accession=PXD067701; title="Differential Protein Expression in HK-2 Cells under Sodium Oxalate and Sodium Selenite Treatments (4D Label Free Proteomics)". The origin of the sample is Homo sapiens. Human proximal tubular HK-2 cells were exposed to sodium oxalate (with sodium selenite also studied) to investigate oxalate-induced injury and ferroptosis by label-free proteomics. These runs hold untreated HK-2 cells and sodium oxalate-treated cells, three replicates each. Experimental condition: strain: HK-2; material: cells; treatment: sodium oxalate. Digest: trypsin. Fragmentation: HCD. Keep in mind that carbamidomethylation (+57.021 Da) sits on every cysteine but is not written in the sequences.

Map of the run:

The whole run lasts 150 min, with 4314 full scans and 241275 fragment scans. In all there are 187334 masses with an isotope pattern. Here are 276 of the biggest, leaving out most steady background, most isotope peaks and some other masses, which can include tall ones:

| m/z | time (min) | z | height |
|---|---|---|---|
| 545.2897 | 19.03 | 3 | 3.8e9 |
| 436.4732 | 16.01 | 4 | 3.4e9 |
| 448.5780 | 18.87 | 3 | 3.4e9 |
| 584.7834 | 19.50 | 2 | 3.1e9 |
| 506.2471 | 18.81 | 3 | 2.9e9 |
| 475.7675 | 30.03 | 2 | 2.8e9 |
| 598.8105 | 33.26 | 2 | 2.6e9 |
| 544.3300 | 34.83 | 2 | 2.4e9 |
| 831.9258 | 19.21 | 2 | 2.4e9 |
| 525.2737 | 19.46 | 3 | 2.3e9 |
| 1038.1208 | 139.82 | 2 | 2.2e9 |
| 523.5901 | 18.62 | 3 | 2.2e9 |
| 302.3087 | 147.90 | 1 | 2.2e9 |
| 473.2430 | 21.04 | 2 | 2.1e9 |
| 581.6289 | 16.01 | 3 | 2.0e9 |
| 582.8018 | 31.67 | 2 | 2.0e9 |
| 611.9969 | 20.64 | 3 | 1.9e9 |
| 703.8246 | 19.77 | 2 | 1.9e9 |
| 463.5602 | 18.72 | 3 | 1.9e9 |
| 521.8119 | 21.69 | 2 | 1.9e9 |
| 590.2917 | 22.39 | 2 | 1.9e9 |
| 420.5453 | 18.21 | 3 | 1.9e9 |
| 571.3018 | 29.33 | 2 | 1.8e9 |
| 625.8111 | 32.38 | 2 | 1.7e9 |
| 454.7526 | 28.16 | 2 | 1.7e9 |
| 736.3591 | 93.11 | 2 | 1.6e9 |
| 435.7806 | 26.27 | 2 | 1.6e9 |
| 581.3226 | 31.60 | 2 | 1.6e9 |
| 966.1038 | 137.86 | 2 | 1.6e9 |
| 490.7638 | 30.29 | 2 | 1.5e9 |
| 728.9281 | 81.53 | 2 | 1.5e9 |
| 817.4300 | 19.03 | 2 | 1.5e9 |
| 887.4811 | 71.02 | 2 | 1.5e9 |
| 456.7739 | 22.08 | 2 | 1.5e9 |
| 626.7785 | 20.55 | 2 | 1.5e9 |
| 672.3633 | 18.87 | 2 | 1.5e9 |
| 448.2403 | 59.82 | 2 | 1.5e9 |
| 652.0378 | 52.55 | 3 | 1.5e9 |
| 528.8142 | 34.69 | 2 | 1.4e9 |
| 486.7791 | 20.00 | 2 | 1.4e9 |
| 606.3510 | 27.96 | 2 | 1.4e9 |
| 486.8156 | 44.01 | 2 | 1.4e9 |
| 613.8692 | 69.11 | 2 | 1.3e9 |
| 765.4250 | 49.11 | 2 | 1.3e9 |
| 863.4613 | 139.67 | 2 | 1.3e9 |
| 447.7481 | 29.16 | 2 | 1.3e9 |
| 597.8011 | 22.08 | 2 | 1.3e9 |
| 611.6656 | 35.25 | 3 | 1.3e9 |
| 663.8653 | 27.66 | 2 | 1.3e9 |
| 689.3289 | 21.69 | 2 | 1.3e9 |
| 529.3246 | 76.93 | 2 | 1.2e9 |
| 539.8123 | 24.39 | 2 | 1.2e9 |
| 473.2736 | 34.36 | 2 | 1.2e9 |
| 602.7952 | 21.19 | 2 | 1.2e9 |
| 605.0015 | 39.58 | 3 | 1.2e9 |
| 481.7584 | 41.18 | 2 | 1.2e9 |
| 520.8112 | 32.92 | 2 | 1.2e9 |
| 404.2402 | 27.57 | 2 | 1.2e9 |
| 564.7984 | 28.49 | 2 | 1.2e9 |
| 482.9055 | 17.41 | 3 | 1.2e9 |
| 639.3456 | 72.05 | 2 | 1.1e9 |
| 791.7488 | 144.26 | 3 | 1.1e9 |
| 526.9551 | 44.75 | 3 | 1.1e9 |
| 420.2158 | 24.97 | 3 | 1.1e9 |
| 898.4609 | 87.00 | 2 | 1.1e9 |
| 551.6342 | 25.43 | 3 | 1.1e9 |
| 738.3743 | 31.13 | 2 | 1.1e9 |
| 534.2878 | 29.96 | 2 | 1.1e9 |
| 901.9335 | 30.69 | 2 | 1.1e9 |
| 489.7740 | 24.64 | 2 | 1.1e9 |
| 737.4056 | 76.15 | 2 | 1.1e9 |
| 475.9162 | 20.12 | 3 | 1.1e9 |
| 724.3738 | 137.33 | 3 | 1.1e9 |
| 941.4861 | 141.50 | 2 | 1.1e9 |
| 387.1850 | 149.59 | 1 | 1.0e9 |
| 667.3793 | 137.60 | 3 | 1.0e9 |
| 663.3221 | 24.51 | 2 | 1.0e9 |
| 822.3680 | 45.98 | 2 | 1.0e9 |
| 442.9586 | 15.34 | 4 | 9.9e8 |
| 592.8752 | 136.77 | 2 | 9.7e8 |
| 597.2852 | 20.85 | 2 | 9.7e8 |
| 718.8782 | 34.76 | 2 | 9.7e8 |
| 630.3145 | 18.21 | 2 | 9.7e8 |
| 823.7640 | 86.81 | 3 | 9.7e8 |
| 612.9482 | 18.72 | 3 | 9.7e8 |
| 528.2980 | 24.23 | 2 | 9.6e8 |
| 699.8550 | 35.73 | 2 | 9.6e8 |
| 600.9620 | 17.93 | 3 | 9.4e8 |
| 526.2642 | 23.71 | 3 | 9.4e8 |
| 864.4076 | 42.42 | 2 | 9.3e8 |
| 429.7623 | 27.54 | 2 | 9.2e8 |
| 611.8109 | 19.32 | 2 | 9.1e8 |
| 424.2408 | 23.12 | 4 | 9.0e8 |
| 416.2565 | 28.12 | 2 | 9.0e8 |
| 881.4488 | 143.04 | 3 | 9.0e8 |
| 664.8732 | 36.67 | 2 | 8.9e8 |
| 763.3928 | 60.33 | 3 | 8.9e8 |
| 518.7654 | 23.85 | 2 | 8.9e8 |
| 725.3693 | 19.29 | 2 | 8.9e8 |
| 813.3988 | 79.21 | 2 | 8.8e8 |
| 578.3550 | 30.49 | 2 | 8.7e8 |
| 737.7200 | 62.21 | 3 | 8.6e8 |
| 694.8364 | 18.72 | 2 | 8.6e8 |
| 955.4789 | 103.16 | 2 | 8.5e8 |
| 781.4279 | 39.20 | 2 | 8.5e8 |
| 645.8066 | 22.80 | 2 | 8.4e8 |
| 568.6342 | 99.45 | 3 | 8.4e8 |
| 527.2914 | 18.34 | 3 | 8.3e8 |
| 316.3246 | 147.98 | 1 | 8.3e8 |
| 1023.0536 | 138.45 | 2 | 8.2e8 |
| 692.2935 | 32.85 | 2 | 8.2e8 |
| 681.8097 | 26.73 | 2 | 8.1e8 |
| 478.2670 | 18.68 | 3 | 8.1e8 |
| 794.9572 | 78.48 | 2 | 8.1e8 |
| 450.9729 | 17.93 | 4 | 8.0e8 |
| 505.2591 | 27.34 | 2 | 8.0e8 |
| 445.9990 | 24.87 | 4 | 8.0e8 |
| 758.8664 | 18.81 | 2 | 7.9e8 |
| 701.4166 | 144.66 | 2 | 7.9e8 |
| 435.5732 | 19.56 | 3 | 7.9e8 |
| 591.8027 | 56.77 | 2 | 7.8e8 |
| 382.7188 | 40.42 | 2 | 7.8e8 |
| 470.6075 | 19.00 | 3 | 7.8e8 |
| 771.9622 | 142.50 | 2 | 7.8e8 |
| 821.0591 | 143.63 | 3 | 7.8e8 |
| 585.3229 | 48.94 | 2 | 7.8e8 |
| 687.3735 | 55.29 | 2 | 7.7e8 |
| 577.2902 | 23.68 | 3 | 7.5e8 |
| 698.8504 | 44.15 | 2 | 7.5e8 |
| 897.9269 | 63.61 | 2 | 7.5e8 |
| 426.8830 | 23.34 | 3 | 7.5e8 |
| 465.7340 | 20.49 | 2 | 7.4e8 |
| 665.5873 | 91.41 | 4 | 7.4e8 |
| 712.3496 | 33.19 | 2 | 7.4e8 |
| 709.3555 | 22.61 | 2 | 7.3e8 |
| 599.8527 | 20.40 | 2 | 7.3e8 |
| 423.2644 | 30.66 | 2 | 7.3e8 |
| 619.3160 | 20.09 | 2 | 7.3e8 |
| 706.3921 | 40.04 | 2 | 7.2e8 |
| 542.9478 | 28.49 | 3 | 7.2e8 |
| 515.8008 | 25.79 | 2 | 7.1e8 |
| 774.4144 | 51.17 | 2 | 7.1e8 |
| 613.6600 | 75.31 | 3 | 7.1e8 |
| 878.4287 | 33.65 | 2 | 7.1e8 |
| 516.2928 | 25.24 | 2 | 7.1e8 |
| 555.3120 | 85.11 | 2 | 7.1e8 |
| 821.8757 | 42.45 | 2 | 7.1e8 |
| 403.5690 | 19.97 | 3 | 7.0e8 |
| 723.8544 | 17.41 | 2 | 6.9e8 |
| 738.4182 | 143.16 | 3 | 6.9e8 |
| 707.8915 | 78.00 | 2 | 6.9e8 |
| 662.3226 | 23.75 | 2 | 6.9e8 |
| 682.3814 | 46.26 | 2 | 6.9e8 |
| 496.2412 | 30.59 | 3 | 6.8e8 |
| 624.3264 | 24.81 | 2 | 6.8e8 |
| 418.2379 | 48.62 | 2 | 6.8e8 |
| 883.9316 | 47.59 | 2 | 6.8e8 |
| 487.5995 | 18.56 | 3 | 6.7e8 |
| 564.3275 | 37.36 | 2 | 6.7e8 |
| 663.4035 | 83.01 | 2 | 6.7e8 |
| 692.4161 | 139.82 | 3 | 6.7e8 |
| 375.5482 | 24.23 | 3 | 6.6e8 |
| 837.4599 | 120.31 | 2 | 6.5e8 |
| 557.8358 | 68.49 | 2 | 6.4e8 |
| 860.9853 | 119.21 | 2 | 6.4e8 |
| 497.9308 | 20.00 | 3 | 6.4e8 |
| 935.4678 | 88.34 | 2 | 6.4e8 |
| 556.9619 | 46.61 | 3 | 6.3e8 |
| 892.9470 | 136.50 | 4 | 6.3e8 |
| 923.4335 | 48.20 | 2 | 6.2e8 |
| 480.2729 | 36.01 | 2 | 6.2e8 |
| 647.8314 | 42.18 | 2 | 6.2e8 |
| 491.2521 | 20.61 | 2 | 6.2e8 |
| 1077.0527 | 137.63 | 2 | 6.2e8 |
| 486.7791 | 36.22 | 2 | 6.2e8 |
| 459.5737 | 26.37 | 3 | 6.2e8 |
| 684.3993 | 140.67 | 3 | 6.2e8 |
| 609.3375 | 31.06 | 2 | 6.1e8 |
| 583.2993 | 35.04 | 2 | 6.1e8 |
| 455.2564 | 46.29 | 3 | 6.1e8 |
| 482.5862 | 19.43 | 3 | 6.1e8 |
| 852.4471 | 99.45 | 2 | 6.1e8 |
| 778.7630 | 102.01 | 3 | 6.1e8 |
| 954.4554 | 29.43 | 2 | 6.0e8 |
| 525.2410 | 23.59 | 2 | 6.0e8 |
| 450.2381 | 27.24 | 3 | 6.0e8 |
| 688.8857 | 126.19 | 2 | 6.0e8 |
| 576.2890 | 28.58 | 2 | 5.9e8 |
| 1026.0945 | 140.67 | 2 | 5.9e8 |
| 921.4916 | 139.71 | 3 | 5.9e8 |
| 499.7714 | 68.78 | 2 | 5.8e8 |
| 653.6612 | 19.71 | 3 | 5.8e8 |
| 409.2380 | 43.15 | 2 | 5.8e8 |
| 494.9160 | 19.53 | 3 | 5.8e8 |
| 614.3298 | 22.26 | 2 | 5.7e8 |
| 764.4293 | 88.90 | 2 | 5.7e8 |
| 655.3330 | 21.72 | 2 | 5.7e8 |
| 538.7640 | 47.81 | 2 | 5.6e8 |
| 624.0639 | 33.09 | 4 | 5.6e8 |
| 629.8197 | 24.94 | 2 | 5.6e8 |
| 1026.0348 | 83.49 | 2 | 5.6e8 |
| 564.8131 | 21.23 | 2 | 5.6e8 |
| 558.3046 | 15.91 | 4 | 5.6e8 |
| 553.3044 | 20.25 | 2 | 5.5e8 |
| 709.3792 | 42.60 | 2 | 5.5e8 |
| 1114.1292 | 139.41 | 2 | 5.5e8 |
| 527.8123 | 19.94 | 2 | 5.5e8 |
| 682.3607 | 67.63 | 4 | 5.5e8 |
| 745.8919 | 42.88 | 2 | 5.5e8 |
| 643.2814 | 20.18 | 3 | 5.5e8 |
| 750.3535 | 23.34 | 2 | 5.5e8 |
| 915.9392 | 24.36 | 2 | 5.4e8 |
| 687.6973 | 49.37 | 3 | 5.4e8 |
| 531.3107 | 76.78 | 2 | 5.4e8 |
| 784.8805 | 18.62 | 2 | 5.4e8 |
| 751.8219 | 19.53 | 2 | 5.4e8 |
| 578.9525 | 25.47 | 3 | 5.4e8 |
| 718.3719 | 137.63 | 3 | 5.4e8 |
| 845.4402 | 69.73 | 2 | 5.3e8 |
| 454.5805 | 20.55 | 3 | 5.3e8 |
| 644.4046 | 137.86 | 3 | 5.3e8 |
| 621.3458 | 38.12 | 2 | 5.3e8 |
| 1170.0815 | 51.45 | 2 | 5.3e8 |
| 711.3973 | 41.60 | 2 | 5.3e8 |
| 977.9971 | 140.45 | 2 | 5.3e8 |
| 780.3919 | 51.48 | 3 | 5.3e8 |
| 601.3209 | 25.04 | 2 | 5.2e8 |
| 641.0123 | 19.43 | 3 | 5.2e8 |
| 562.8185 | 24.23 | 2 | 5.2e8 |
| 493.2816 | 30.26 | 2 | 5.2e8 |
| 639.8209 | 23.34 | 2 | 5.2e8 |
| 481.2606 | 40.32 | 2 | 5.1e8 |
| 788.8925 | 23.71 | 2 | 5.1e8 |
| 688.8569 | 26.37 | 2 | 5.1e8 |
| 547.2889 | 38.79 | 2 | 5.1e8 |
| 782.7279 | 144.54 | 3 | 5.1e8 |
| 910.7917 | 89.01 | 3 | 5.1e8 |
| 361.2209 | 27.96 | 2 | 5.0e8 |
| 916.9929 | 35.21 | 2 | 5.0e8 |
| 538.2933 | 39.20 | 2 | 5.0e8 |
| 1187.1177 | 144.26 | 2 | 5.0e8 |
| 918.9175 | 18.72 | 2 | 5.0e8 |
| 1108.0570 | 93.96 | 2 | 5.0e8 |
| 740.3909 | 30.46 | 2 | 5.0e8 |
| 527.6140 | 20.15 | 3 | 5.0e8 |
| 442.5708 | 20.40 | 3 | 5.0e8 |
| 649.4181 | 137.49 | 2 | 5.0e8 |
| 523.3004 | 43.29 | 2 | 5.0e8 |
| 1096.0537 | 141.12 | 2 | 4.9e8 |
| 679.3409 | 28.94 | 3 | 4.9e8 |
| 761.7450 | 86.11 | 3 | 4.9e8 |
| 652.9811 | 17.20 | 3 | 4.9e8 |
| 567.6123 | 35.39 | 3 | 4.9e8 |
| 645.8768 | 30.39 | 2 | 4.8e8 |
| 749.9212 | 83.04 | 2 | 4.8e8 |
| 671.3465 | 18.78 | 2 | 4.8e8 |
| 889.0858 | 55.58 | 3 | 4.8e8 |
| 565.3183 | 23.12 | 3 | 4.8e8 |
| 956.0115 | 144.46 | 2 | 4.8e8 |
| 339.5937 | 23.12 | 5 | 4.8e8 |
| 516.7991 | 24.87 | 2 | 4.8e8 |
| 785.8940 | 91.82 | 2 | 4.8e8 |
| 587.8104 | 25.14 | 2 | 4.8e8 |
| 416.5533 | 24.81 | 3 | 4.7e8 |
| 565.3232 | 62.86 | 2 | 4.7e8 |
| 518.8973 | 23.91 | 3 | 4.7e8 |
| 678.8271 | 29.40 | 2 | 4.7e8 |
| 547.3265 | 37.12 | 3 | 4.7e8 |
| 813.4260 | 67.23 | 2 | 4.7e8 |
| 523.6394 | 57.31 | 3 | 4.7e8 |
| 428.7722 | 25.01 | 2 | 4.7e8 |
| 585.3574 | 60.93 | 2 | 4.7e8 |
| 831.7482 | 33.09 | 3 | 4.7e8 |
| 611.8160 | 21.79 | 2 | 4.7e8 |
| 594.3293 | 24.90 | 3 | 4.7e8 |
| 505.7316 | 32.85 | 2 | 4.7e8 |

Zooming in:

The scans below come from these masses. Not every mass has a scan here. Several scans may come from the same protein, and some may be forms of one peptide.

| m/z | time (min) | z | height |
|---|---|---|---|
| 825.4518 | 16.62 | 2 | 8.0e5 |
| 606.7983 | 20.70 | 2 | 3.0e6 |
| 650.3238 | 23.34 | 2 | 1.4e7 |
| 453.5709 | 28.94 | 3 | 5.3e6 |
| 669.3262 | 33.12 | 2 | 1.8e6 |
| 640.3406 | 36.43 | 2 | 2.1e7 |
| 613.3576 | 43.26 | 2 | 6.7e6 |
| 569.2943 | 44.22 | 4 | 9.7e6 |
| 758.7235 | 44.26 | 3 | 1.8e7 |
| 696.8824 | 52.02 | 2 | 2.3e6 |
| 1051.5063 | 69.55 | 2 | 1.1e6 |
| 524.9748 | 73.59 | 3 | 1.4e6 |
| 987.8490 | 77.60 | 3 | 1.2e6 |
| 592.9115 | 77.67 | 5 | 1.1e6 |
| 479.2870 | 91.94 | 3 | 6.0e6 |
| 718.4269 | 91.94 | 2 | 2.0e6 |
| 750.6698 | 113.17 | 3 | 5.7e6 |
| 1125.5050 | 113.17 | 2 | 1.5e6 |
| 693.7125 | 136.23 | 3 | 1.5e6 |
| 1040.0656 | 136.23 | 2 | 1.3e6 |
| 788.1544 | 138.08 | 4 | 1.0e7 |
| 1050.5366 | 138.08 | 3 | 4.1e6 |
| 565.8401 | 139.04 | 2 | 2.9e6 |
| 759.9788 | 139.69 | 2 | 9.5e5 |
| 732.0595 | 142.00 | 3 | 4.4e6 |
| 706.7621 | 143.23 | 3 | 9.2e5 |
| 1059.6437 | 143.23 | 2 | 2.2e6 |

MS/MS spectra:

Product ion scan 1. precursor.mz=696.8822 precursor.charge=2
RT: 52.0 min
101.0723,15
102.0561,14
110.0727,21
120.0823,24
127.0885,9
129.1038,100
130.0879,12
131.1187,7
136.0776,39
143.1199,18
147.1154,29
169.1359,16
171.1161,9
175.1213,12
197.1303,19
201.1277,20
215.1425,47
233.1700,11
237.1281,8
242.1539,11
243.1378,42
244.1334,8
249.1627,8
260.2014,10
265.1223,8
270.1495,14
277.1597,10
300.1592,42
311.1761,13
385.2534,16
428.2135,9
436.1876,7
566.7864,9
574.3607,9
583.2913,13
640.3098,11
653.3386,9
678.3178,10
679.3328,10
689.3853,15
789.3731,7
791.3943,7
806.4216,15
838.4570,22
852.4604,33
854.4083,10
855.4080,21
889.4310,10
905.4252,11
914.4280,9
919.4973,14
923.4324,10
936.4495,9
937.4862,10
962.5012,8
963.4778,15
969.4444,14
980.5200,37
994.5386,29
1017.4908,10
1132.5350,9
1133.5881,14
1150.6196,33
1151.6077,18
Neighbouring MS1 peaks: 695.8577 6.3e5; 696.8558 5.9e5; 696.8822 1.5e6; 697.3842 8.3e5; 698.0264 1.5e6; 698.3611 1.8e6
Rank 1: LEGIQYDNSILK (99%)
Labelled peaks: 129.10 (y1-H2O); 215.14 (a2); 243.14 (b2); 300.16 (b3); 136.08 (Y immonium); 980.52 (y8); 852.46 (y7); 1150.62 (y10); 147.12 (y1); 101.07 (Q immonium); 689.39 (y6); 1133.59 (y10-NH3); 102.06 (E immonium); 130.09 (y1-NH3); 260.20 (y2); 574.36 (y5); 962.50 (y8-H2O)

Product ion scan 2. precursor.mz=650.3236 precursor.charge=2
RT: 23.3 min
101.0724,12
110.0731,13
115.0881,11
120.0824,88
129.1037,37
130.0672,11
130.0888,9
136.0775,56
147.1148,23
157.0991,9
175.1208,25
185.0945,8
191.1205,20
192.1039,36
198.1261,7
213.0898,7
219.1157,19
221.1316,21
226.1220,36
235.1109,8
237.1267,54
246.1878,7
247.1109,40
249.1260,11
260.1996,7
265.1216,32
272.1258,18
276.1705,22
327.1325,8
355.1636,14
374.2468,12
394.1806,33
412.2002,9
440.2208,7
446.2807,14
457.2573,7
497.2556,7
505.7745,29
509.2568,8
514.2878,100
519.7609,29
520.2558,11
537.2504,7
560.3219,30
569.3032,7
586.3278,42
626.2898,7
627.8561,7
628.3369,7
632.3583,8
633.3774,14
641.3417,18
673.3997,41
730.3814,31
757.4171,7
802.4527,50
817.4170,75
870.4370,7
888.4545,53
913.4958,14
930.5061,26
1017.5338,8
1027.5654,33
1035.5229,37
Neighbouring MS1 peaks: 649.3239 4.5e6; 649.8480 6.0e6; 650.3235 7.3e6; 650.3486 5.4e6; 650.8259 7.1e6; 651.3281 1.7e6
Rank 1: YTFASGSPDNIK (99%)
Labelled peaks: 120.08 (F immonium); 817.42 (y8); 136.08 (Y immonium); 237.13 (a2); 888.45 (y9); 586.33 (y5); 247.11 (b2-H2O); 1035.52 (y10); 129.10 (y1-H2O); 394.18 (b3-H2O); 265.12 (b2); 730.38 (y7); 147.11 (y1); 221.13 (int. TF-CO); 191.12 (int. FA-CO); 219.12 (int. FA); 374.25 (y3); 249.13 (int. TF); 130.09 (y1-NH3); 157.10 (int. SP-CO); 327.13 (int. PDN); 509.26 (y10-H2O(2+)); 185.09 (int. SP); 870.44 (y9-H2O); 213.09 (int. PD); 569.30 (y5-NH3); 440.22 (int. PDNI); 260.20 (y2)

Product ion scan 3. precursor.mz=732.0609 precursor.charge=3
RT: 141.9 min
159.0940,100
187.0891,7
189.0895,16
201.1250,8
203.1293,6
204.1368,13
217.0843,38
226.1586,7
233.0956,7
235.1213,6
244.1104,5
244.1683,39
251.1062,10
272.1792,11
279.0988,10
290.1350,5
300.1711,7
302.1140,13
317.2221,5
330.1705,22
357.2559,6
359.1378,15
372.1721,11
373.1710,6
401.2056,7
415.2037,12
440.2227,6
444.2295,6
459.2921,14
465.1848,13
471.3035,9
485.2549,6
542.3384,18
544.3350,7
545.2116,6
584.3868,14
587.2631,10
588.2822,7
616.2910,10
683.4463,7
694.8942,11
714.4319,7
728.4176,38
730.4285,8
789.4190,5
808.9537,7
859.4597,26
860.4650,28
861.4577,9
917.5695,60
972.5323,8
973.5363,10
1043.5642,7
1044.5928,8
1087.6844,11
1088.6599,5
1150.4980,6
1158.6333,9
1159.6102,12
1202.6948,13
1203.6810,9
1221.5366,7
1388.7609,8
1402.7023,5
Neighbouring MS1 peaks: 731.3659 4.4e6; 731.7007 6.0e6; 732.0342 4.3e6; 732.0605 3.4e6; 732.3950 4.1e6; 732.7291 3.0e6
Rank 1: YDWLDIWDGIPHVGPLIGK (99%)
Labelled peaks: 159.09 (W immonium); 917.57 (y9); 359.14 (int. WDG); 459.29 (y9(2+)); 584.39 (y6); 204.14 (y2); 1202.69 (y12); 465.18 (b3); 415.20 (int. DWL); 1087.68 (y11); 694.89 (y13(2+)); 279.10 (b2); 251.11 (a2); 1388.76 (y13); 683.45 (y7); 808.95 (y15(2+)); 544.34 (y11(2+)); 317.22 (y3)

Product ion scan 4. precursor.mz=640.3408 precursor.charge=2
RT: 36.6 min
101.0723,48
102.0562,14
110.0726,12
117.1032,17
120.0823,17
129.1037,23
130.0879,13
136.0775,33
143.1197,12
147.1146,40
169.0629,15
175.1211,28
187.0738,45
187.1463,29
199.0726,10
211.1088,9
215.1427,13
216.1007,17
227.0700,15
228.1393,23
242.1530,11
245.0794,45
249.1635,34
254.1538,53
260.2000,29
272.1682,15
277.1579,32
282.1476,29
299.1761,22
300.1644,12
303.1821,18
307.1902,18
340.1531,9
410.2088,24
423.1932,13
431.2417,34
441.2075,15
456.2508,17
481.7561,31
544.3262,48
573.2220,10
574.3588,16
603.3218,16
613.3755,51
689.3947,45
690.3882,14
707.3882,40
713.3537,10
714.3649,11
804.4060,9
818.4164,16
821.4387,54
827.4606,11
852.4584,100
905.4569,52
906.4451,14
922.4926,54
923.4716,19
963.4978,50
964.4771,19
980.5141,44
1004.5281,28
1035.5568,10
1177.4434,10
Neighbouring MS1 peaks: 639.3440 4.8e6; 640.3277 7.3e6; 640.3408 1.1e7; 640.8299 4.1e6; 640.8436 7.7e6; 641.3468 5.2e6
Compared with scan 1, this peptide measures about 113.08 Da lighter. Recurring here: that scan's y1, y2, y5, y6, y7 and y8. Shifted by that mass: that scan's b3 to 187.07 (b2 here).
Rank 1: EGIQYDNSILK (99%)
Labelled peaks: 852.46 (y7); 963.50 (y8-NH3); 101.07 (Q immonium); 689.39 (y6); 187.07 (b2); 980.51 (y8); 147.11 (y1); 136.08 (Y immonium); 481.76 (y8-H2O(2+)); 260.20 (y2); 282.15 (b3-H2O); 410.21 (b4-H2O); 129.10 (y1-H2O); 299.18 (int. GIQ); 574.36 (y5); 272.17 (a3); 169.06 (b2-H2O); 102.06 (a1); 130.09 (y1-NH3); 300.16 (b3)

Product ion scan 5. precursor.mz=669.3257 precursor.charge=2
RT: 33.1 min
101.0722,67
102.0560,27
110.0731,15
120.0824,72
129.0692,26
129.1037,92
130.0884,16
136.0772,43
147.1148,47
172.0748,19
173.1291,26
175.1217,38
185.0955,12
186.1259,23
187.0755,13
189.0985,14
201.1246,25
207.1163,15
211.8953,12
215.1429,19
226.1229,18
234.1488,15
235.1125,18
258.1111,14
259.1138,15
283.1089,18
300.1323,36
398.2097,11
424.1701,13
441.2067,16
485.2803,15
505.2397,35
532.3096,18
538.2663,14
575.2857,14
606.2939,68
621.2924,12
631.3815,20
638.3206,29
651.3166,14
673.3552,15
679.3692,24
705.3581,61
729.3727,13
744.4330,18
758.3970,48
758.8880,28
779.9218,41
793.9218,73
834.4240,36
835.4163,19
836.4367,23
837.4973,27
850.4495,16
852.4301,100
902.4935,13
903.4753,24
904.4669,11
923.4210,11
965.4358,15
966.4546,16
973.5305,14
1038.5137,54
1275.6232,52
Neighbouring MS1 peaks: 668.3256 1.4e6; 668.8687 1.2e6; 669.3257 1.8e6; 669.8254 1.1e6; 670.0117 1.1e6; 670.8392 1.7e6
Rank 1: GNQWFVTGSADR (99%)
Labelled peaks: 852.43 (y8); 120.08 (F immonium); 606.29 (y6); 101.07 (Q immonium); 705.36 (y7); 1038.51 (y9); 175.12 (y1); 834.42 (y8-H2O); 300.13 (b3); 505.24 (y5); 835.42 (y8-NH3); 172.07 (b2); 283.11 (b3-NH3); 575.29 (y10-NH3(2+))

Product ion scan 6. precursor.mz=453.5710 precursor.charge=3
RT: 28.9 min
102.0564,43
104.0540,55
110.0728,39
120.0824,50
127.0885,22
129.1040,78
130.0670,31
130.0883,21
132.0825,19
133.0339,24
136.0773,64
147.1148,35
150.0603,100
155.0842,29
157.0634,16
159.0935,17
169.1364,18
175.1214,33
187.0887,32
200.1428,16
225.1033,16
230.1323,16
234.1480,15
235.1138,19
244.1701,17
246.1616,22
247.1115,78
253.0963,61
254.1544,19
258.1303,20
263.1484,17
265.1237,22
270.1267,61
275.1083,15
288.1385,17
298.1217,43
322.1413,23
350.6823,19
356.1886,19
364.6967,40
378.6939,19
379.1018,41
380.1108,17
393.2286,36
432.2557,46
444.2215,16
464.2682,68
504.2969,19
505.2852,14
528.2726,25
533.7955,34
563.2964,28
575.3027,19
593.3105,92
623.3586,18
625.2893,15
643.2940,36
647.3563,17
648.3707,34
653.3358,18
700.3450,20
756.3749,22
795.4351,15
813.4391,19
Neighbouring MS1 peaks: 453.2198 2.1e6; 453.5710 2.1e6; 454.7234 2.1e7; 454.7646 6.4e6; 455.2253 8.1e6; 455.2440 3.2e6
Rank 1: EYGPVLHMPTSK (98%)
Labelled peaks: 129.10 (y1-H2O); 136.08 (Y immonium); 104.05 (M immonium); 432.26 (y4); 102.06 (a1); 110.07 (H immonium); 147.11 (y1); 533.80 (y10(2+)); 563.30 (y5); 322.14 (a3); 265.12 (a2); 130.09 (y1-NH3); 254.15 (int. GPV); 350.68 (y6(2+)); 813.44 (y7); 234.15 (y2); 795.44 (y7-H2O); 275.11 (b2-H2O); 505.29 (y9(2+))

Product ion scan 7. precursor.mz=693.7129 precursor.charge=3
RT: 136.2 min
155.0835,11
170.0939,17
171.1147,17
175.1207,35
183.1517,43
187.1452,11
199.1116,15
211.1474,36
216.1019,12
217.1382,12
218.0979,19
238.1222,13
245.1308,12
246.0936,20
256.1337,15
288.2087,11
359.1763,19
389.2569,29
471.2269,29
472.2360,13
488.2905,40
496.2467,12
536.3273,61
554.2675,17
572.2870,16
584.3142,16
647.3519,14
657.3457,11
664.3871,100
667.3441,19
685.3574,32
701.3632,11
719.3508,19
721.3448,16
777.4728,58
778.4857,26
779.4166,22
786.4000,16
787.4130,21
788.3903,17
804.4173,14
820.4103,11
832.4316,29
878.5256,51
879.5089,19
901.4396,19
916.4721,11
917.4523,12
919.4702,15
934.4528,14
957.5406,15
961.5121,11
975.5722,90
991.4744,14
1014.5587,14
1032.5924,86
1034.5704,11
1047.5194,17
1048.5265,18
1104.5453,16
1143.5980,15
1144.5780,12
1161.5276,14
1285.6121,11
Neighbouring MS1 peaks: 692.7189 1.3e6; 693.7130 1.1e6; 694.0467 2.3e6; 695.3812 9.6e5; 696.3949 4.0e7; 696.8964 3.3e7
Rank 1: LPPFETFSQGPTLQFTLR (98%)
Labelled peaks: 664.39 (y5); 975.57 (y8); 1032.59 (y9); 536.33 (y4); 777.47 (y6); 878.53 (y7); 183.15 (a2); 488.29 (y8(2+)); 211.15 (b2); 175.12 (y1); 685.36 (b6); 389.26 (y3); 471.23 (int. PPFE); 832.43 (b7); 667.34 (b6-H2O); 719.35 (int. PPFETF); 901.44 (b8-H2O); 1048.53 (b9 M+1); 1047.52 (b9); 171.11 (int. PT-CO); 584.31 (b5); 1104.55 (b10); 919.47 (b8); 199.11 (int. PT); 256.13 (int. GPT); 647.35 (y5-NH3); 804.42 (y14-NH3(2+)); 238.12 (int. GPT-H2O); 245.13 (int. PF); 217.14 (int. PF-CO); 216.10 (int. SQ); 155.08 (int. GP); 288.21 (y2); 1285.61 (b12-NH3)

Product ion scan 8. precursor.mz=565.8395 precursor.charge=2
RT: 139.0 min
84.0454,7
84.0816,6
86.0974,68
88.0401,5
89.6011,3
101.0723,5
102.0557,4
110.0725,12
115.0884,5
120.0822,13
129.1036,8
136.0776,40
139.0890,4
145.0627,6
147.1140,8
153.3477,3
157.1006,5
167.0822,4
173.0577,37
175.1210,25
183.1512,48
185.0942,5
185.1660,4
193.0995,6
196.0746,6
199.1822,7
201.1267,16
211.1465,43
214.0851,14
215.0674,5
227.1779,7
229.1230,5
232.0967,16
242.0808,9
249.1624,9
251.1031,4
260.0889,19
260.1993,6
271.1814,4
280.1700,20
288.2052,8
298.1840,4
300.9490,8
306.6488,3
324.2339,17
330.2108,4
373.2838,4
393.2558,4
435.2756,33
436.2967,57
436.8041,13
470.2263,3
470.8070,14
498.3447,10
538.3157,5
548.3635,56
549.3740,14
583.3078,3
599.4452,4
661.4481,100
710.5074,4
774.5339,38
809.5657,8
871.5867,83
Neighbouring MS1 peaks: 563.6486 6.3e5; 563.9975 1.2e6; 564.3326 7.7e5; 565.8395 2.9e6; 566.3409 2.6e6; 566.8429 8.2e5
Rank 1: DGSPLLLFLR (99%)
Labelled peaks: 661.45 (y5); 871.59 (y7); 86.10 (L/I immonium); 436.30 (y7(2+)); 548.36 (y4); 183.15 (int. PL-CO); 211.15 (int. PL); 774.53 (y6); 173.06 (b2); 435.28 (y3); 175.12 (y1); 260.09 (b3); 324.23 (int. PLL); 232.10 (a3); 470.81 (y8-H2O(2+)); 120.08 (F immonium); 242.08 (b3-H2O); 288.21 (y2); 199.18 (int. LL-CO); 227.18 (int. LL); 145.06 (a2); 185.09 (int. SP); 88.04 (a1); 157.10 (int. SP-CO); 271.18 (y2-NH3); 167.08 (int. SP-H2O); 583.31 (b6); 470.23 (b5)

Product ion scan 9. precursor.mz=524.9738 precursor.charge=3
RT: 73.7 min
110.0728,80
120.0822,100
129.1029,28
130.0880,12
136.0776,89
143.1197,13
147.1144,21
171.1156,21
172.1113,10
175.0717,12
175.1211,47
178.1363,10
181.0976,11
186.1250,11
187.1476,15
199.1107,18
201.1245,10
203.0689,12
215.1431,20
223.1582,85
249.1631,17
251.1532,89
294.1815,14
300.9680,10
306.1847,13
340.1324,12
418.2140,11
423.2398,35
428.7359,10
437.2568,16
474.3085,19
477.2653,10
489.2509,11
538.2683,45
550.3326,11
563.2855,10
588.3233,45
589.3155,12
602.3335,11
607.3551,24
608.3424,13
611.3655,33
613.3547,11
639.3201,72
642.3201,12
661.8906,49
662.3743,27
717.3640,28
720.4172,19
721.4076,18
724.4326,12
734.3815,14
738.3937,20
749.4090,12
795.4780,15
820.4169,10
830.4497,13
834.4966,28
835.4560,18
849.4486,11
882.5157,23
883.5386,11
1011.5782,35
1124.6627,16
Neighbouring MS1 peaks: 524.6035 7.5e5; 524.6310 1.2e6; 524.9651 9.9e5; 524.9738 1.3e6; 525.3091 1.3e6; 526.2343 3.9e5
Rank 1: HLPTIESAIHSVLR (99%)
Labelled peaks: 251.15 (b2); 223.16 (a2); 110.07 (H immonium); 661.89 (y12(2+)); 175.12 (y1); 1011.58 (y9); 611.37 (y5); 882.52 (y8); 474.31 (y4); 1124.66 (y10); 437.26 (int. IHSV); 795.48 (y7); 306.18 (y5(2+)); 724.43 (y6); 613.35 (y11(2+)); 849.45 (b8)

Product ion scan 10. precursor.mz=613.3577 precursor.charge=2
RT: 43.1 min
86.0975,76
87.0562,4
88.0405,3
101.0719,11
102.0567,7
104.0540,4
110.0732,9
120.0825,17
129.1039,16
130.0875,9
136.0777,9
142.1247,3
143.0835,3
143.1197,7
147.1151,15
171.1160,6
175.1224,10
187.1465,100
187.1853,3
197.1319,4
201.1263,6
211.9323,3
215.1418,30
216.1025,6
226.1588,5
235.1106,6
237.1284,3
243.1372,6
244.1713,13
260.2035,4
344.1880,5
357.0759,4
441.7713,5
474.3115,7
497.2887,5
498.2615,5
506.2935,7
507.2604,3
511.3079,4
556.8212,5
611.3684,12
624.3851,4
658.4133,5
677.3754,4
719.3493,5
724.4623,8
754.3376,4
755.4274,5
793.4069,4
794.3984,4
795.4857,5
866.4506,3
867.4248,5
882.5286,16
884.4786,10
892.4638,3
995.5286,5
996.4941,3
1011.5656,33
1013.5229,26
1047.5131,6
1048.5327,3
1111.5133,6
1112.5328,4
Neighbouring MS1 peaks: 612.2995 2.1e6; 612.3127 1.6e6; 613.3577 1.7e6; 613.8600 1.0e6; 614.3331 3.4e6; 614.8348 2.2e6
Compared with scan 9, this peptide measures about 347.20 Da lighter. The peaks in common include that scan's y1, y4, y5, y7, y8 and y9.
Rank 1: TIESAIHSVLR (99%)
Labelled peaks: 187.15 (a2); 86.10 (L/I immonium); 1011.57 (y9); 215.14 (b2); 882.53 (y8); 611.37 (y5); 175.12 (y1); 110.07 (H immonium); 724.46 (y6); 474.31 (y4); 506.29 (y9(2+)); 102.06 (E immonium); 243.14 (int. IE); 441.77 (y8(2+)); 795.49 (y7); 497.29 (y9-H2O(2+)); 344.19 (b3); 197.13 (b2-H2O)

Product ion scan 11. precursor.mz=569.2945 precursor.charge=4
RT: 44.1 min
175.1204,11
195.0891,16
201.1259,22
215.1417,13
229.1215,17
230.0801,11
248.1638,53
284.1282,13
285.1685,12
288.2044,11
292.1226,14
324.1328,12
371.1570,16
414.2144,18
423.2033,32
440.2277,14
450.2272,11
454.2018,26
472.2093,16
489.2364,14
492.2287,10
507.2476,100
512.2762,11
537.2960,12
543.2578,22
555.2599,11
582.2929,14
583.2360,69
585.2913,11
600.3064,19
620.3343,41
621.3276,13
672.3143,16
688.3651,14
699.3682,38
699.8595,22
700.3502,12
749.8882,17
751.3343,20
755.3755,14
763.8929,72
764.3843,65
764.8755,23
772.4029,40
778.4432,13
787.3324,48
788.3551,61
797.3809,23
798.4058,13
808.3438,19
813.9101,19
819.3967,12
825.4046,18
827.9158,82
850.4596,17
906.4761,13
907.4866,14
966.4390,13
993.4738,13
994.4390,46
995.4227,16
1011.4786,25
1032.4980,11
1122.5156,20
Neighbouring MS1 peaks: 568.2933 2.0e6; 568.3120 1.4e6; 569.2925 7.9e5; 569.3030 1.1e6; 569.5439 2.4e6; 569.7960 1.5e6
Rank 1: RQEEEDLLRVEEQLGSDTK (99%)
Labelled peaks: 507.25 (y5); 827.92 (b13(2+)); 763.89 (b12(2+)); 248.16 (y2); 787.33 (b6); 620.33 (y6); 699.37 (b11(2+)); 543.26 (b4); 414.21 (b3); 489.24 (y5-H2O); 755.38 (b12-NH3(2+)); 285.17 (b2); 819.40 (b13-NH3(2+)); 450.23 (y4)

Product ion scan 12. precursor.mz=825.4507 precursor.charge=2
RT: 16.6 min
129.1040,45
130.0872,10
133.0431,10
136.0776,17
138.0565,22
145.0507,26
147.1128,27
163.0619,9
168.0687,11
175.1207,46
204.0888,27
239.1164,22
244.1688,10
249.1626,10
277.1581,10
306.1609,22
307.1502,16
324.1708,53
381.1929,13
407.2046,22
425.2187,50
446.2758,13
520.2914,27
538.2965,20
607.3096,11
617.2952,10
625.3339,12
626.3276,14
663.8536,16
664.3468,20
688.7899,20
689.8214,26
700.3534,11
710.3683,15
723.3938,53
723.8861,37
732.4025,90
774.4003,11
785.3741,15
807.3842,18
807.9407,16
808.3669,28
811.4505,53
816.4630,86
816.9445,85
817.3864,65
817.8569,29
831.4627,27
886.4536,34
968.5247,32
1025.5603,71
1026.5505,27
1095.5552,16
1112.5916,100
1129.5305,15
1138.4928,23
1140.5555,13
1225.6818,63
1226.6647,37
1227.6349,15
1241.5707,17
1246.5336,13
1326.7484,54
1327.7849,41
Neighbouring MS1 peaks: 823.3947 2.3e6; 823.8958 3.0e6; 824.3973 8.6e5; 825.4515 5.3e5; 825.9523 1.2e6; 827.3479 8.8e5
Rank 1: SVHTLSGHTNAVATVR (99%)
Labelled peaks: 1112.59 (y11); 732.40 (y14(2+)); 816.94 (p-NH3(2+)); 1025.56 (y10); 1225.68 (y12); 1326.75 (y13); 723.39 (y14-H2O(2+)); 324.17 (b3); 425.22 (b4); 175.12 (y1); 723.89 (y14-NH3(2+)); 968.52 (y9); 520.29 (b5-H2O); 831.46 (y8); 407.20 (b4-H2O); 239.12 (int. HT); 306.16 (b3-H2O); 664.35 (b7-H2O); 538.30 (b5); 663.85 (y13(2+)); 1095.56 (y11-NH3); 446.28 (y4); 625.33 (b6); 607.31 (b6-H2O)

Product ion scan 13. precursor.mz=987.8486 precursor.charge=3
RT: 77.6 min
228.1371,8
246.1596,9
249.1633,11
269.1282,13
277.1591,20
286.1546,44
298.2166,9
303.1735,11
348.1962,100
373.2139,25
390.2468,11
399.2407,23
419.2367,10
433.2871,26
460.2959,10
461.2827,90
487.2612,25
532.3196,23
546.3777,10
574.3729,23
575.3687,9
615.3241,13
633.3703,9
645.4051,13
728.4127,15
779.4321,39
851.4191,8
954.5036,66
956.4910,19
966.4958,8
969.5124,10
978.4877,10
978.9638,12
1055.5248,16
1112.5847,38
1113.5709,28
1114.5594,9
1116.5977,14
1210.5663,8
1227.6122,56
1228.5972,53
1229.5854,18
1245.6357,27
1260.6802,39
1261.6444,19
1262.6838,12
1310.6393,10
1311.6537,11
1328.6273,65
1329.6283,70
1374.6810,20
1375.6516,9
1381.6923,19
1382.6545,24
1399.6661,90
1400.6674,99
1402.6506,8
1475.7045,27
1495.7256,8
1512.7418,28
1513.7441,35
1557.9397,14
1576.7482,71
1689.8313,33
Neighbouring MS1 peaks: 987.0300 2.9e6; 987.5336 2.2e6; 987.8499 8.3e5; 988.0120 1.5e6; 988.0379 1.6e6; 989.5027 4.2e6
Rank 1: HYHGHLSAVYGLDLHPTIDVLVTCSR at M+1 (50%)
Labelled peaks: 1260.68 (y11); 1113.57 (b20(2+))

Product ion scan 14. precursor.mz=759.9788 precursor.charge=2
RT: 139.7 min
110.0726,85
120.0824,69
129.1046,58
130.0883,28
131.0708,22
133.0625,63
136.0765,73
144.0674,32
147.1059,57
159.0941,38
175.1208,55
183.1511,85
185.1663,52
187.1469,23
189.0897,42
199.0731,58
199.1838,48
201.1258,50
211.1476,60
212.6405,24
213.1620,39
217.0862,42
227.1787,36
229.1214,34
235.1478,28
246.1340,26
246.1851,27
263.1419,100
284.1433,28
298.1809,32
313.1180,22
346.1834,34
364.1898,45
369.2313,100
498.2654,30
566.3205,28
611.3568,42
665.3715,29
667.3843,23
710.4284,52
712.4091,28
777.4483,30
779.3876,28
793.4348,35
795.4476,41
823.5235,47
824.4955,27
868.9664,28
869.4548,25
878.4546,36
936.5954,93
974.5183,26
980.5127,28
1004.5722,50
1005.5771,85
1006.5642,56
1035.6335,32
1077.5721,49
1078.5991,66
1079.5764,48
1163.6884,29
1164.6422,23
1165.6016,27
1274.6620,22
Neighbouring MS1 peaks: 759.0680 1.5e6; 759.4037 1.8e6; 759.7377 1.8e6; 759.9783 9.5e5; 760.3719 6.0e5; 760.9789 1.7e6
Rank 1: LLEQVLLVLEPPR (99%)
Labelled peaks: 369.23 (y3); 936.60 (y8); 175.12 (y1); 710.43 (y6); 199.18 (a2); 823.52 (y7); 611.36 (y5); 227.18 (b2); 498.27 (y4); 566.32 (b5-NH3)

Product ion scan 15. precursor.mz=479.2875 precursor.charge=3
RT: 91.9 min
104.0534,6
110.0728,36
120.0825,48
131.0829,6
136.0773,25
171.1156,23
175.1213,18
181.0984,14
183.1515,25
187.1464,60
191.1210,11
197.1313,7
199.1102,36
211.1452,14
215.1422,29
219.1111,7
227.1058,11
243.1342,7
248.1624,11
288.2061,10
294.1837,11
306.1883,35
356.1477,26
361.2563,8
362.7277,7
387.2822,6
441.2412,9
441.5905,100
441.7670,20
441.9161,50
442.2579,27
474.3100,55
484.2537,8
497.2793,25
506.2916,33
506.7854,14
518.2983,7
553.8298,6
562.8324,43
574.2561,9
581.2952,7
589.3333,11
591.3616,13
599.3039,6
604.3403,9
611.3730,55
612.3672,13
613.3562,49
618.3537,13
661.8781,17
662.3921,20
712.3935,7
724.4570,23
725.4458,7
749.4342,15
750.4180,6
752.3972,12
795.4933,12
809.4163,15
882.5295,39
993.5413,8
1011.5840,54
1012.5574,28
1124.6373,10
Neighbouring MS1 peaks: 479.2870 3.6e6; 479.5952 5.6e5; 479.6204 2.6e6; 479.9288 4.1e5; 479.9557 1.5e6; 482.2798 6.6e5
Against scan 9, this peptide measures about 137.06 Da lighter. Recurring here: that scan's y4, y5, y5(2+), y7, y8, y9, y11(2+) and y12(2+). Moved by the same mass: scan 9's b8 to 712.39 (b7 here).
Rank 1: LPTIESAIHSVLR (99%)
Labelled peaks: 441.59 (y12(3+)); 187.15 (int. TI-CO); 611.37 (y5); 474.31 (y4); 1011.58 (y9); 613.36 (y11(2+)); 562.83 (y10(2+)); 882.53 (y8); 199.11 (int. PT); 110.07 (H immonium); 306.19 (y5(2+)); 506.29 (y9(2+)); 215.14 (int. TI); 183.15 (a2); 497.28 (y9-H2O(2+)); 724.46 (y6); 171.12 (int. PT-CO); 441.77 (y8(2+)); 175.12 (y1); 661.88 (y12(2+)); 211.15 (b2); 181.10 (int. PT-H2O); 795.49 (y7); 294.18 (b3-H2O); 288.21 (y2); 441.24 (int. PTIE); 197.13 (int. TI-H2O); 712.39 (b7); 362.73 (y6(2+)); 387.28 (y3); 553.83 (y10-H2O(2+))

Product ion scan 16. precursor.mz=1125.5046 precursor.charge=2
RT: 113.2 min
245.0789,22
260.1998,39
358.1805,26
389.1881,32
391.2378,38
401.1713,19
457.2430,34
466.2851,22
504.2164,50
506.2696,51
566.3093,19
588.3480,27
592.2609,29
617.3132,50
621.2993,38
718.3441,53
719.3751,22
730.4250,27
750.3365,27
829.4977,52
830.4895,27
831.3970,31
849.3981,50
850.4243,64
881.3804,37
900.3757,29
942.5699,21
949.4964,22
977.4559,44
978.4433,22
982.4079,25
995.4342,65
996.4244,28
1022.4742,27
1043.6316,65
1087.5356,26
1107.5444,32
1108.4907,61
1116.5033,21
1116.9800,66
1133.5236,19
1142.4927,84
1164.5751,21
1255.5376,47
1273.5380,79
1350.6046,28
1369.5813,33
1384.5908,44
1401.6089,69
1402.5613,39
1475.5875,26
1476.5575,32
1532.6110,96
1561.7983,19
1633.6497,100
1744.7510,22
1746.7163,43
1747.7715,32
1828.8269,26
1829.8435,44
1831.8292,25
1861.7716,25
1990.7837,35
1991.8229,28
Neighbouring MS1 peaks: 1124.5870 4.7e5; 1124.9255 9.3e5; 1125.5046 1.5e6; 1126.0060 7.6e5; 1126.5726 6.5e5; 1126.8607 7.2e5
Rank 1: KMEDLTMQMFNMEDDMLK (99%)
Labelled peaks: 1633.65 (y13); 1532.61 (y12); 1142.49 (y9); 1273.54 (y10); 1401.61 (y11); 1116.98 (p-NH3(2+)); 995.43 (y8); 1108.49 (b9); 718.34 (b6); 506.27 (y4); 849.40 (b7); 504.22 (b4); 1255.54 (b10); 1384.59 (y11-NH3); 977.46 (b8); 260.20 (y2); 621.30 (y5); 391.24 (y3); 881.38 (y7); 1990.78 (b16); 1369.58 (b11); 389.19 (b3); 750.34 (y6); 1861.77 (y15); 245.08 (int. ED); 1744.75 (b14); 1116.50 (p-H2O(2+))

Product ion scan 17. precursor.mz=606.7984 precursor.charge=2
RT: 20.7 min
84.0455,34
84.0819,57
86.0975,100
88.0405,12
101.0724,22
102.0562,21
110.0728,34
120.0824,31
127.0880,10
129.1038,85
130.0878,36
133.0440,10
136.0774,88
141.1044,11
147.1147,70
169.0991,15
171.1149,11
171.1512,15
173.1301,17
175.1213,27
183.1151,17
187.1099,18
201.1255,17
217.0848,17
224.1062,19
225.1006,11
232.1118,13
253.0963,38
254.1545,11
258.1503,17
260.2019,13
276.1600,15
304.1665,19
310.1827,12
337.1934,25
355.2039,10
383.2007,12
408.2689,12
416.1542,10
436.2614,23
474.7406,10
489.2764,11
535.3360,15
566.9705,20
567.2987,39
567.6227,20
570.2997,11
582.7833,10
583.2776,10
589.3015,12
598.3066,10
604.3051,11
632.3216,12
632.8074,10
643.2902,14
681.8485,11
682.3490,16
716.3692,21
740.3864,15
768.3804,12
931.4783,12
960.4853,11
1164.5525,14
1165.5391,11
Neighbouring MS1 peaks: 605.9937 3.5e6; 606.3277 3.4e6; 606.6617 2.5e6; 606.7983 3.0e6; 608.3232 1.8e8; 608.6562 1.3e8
Rank 1: DHYLNPYYK (95%)
Labelled peaks: 86.10 (L/I immonium); 136.08 (Y immonium); 129.10 (y1-H2O); 147.11 (y1); 84.08 (K-NH3 immonium); 253.10 (b2); 130.09 (y1-NH3); 110.07 (H immonium); 643.29 (b5); 88.04 (a1); 310.18 (y2); 570.30 (y4); 960.49 (y7); 225.10 (a2)

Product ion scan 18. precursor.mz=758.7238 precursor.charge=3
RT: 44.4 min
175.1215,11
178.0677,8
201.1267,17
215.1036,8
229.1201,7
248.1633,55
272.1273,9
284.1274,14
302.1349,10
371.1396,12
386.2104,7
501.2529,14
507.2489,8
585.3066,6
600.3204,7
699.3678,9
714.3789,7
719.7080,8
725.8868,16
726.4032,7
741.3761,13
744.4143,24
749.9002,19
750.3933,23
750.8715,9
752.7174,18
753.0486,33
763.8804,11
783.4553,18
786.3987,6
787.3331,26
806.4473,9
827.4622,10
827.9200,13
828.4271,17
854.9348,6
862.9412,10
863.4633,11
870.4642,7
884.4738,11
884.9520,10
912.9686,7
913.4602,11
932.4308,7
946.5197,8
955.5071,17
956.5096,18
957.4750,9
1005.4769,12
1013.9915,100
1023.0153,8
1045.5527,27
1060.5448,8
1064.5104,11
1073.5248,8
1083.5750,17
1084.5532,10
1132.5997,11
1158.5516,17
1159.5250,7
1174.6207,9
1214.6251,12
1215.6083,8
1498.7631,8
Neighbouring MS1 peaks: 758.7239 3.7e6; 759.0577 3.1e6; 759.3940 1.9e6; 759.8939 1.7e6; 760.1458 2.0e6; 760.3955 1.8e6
Same neutral mass as scan 11, at another charge and at about the same time. Shared peaks include that scan's b6, b11(2+), b12(2+), b13(2+), y2 and y5.
Rank 1: RQEEEDLLRVEEQLGSDTK (99%)
Labelled peaks: 1013.99 (b17(2+)); 248.16 (y2); 753.05 (p-NH3(3+)); 787.33 (b6); 744.41 (y13(2+)); 752.72 (p-H2O(3+)); 828.43 (b13(2+) M+1); 827.92 (b13(2+)); 1005.48 (b17-NH3(2+)); 884.47 (b14(2+)); 1064.51 (b18(2+)); 763.88 (b12(2+)); 699.37 (b11(2+)); 272.13 (b4(2+)); 507.25 (y5); 386.21 (a3); 912.97 (b15(2+)); 585.31 (b9(2+))

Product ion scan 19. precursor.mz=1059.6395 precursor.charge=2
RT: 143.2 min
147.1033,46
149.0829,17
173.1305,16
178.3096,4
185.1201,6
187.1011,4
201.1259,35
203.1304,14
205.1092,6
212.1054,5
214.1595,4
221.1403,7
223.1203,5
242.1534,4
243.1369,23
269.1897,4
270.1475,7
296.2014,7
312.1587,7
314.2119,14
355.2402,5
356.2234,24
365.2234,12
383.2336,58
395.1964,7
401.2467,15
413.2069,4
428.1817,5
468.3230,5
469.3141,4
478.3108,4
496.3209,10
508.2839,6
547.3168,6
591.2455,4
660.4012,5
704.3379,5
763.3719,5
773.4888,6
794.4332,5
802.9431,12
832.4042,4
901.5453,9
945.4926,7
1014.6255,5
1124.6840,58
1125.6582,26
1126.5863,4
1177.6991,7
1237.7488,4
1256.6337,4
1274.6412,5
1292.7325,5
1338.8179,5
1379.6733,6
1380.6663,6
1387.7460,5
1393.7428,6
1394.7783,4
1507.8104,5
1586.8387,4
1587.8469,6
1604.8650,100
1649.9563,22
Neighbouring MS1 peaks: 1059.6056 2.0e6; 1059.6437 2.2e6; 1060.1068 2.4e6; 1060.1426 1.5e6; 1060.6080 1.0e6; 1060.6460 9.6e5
Rank 1: LELIPDVTIPPSIAQLTGLK (90%)
Labelled peaks: 1124.68 (y11); 356.22 (b3); 243.14 (b2); 1649.96 (y16); 401.25 (y4-NH3); 312.16 (int. PDV); 1338.82 (y13); 469.31 (b4); 413.21 (int. PDVT)
Another precursor seems to contribute: SLLSIPNTDYIQLLSEIAK (2+), giving 201.13 (b2); 314.21 (b3); 547.32 (y5); 660.40 (y6); 773.49 (y7); 901.55 (y8); 1177.70 (y10); 1292.73 (y11); 1507.81 (y13); 1604.87 (y14)

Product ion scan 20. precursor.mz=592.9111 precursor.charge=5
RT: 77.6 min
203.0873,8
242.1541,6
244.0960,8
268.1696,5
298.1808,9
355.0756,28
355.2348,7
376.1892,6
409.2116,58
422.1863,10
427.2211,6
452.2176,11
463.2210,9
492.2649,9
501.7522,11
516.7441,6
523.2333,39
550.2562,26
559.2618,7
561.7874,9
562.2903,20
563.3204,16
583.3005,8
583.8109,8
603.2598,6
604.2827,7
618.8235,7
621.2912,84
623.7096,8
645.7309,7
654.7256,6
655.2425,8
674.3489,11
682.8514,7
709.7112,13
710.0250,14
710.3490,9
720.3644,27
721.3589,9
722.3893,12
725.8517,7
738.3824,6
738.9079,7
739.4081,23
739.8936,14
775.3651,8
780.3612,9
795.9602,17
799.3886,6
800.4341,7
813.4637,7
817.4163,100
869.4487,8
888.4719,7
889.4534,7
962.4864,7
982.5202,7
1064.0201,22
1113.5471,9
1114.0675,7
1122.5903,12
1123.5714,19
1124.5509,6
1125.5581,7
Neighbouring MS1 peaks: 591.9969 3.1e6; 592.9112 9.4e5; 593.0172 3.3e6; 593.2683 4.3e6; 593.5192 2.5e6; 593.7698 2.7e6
Rank 1: HYHGHLSAVYGLDLHPTIDVLVTCSR (90%)
Labelled peaks: 523.23 (y4); 501.75 (b9(2+)); 452.22 (b8(2+)); 422.19 (y3); 725.85 (b13(2+)); 427.22 (int. PTID)

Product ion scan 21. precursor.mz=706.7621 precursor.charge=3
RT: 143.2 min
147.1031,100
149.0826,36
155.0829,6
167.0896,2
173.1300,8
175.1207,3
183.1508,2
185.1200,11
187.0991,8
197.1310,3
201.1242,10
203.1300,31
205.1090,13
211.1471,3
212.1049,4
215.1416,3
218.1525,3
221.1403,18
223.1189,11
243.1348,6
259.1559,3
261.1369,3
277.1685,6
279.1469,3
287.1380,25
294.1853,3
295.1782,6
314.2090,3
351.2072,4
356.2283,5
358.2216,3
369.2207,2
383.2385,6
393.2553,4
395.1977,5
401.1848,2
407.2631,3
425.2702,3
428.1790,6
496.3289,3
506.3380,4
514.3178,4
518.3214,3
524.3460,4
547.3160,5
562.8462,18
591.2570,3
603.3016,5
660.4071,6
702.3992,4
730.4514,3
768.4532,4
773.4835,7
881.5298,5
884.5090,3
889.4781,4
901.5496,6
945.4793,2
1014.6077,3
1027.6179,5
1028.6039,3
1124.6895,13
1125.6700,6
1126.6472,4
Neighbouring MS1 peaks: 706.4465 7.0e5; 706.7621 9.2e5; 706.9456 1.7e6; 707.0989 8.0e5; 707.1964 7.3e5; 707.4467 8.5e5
Same neutral mass as scan 19, at another charge and at about the same time. Shared peaks include that scan's b2, b3 and y11.
Rank 1: LELIPDVTIPPSIAQLTGLK (60%)
Labelled peaks: 562.85 (y11(2+)); 1124.69 (y11); 201.12 (y4-NH3(2+)); 243.13 (b2); 356.23 (b3); 1027.62 (y10); 768.45 (y15-NH3(2+)); 514.32 (y10(2+)); 215.14 (a2); 730.45 (y7)

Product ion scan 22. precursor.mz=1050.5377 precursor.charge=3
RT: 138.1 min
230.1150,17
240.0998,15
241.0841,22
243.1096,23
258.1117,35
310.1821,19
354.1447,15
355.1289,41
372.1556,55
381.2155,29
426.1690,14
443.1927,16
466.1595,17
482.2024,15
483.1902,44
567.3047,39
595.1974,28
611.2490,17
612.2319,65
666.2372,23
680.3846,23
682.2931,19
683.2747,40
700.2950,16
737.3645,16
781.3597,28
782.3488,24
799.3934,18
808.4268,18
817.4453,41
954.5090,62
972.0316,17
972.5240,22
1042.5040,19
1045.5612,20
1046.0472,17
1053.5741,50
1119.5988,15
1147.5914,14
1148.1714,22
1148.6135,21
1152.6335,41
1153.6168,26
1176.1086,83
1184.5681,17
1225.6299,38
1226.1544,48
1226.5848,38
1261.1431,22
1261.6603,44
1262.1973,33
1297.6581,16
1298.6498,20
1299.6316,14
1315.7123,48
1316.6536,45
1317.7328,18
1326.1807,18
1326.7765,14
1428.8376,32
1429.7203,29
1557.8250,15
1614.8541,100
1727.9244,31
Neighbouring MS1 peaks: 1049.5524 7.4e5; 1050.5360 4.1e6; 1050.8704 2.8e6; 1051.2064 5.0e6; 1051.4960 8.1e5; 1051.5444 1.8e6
Rank 1: QENQEAVGGFFSQIGELYVVHHLWAYK (99%)
Labelled peaks: 1614.85 (y13); 1176.11 (y20(2+)); 612.23 (b5-NH3); 954.51 (y7); 372.16 (b3); 1053.57 (y8); 1315.71 (y10); 1316.65 (y23-H2O(2+)); 483.19 (b4-NH3); 817.45 (y6); 355.13 (b3-NH3); 1152.63 (y9); 683.27 (b6-NH3); 567.30 (y4); 1225.63 (y21(2+)); 1226.58 (b22-H2O(2+)); 258.11 (b2); 1727.92 (y14); 381.22 (y3); 781.36 (b7-H2O); 782.35 (b7-NH3); 243.11 (int. NQ); 680.38 (y5); 241.08 (b2-NH3); 1261.14 (y22(2+)); 1045.56 (y17(2+)); 1298.65 (y10-NH3); 682.29 (b6-H2O); 310.18 (y2); 611.25 (b5-H2O); 230.12 (a2); 972.03 (y16(2+)); 700.30 (b6); 443.19 (int. NQEA); 1557.83 (y12); 240.10 (b2-H2O); 482.20 (b4-H2O); 354.14 (b3-H2O); 1147.59 (y19(2+))

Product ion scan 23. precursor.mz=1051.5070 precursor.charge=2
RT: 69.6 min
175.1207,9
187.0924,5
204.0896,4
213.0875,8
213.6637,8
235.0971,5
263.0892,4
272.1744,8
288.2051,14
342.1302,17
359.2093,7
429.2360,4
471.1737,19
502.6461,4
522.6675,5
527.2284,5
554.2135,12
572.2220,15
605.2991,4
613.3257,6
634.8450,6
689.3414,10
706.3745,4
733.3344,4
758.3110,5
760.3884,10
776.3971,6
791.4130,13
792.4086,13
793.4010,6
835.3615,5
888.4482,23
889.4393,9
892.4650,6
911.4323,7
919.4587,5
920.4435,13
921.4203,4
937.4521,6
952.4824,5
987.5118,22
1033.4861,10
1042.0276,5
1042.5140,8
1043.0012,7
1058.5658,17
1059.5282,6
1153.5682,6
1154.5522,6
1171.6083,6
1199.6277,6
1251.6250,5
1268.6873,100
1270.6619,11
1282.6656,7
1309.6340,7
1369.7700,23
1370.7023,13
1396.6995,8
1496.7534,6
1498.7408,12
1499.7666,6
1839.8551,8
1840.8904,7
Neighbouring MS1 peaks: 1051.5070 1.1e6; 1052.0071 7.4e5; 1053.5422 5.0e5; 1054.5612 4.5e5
Rank 1: MMPDEETPLAVQACGLSPR (99%)
Labelled peaks: 1268.69 (y12); 888.45 (y8); 987.51 (y9); 471.17 (int. PDEE); 342.13 (b3-H2O); 1058.57 (y10); 572.22 (int. PDEET); 920.44 (y17(2+)); 1498.74 (y14); 760.39 (y7); 689.34 (y6); 175.12 (y1); 272.17 (y2); 1839.86 (y17); 213.09 (int. PD); 359.21 (y3); 911.43 (y17-H2O(2+)); 1043.00 (p-NH3(2+)); 1171.61 (y11); 634.85 (y12(2+)); 235.10 (a2); 263.09 (b2)

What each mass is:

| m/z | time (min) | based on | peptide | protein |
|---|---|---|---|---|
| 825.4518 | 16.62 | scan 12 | SVHTLSGHTNAVATVR | PLRG1 |
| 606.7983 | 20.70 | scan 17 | DHYLNPYYK | SFSWAP |
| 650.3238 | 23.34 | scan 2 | YTFASGSPDNIK | PLRG1 |
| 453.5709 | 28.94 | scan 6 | EYGPVLHMPTSK | PLRG1 |
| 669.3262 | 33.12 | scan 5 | GNQWFVTGSADR | PLRG1 |
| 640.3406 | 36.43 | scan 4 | EGIQYDNSILK | IKBIP |
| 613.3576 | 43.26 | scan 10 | TIESAIHSVLR | IKBIP |
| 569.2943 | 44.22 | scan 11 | RQEEEDLLRVEEQLGSDTK | IKBIP |
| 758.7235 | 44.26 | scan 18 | RQEEEDLLRVEEQLGSDTK | IKBIP |
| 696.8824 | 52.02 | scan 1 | LEGIQYDNSILK | IKBIP |
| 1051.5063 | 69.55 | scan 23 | MMPDEETPLAVQACGLSPR | PEX3 |
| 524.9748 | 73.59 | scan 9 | HLPTIESAIHSVLR | IKBIP |
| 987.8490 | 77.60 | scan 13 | HYHGHLSAVYGLDLHPTIDVLVTCSR at M+1 (only a guess) | PLRG1, if the peptide is right |
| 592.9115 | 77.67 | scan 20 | HYHGHLSAVYGLDLHPTIDVLVTCSR | PLRG1 |
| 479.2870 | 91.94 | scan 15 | LPTIESAIHSVLR | IKBIP |
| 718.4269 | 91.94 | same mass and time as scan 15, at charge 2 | LPTIESAIHSVLR | IKBIP |
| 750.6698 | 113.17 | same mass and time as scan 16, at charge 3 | KMEDLTMQMFNMEDDMLK | IKBIP |
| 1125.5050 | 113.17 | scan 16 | KMEDLTMQMFNMEDDMLK | IKBIP |
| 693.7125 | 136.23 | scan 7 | LPPFETFSQGPTLQFTLR | SUZ12 |
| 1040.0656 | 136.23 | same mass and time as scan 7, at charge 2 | LPPFETFSQGPTLQFTLR | SUZ12 |
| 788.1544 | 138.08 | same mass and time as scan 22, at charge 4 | QENQEAVGGFFSQIGELYVVHHLWAYK | NIPSNAP1 |
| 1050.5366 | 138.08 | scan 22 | QENQEAVGGFFSQIGELYVVHHLWAYK | NIPSNAP1 |
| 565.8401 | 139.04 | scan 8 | DGSPLLLFLR | NOP9 |
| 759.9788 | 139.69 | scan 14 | LLEQVLLVLEPPR | NOP9 |
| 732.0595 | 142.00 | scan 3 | YDWLDIWDGIPHVGPLIGK | NRP2 |
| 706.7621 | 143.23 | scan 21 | LELIPDVTIPPSIAQLTGLK (uncertain) | LRRC8A, if the peptide is right |
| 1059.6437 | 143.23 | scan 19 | LELIPDVTIPPSIAQLTGLK | LRRC8A |

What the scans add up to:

- Scans 1, 4, 9, 10, 11, 15, 16 and 18: 7 peptides of Isoform 4 of Inhibitor of nuclear factor kappa-B kinase-interacting protein (IKBIP, Q70UQ0-4). These scans cover residues 218-236, 272-285, 296-313 and 325-336 of its 377 residues.
- Scans 2, 5, 6, 12 and 20: 5 peptides of Pleiotropic regulator 1 (PLRG1, O43660). These scans cover residues 51-62, 215-226, 283-308, 322-337 and 385-396 of its 514 residues. Scan 13 may belong here too.
- Scans 8 and 14: 2 peptides of Nucleolar protein 9 (NOP9, Q86U38). These scans cover residues 315-324 and 331-343 of its 636 residues.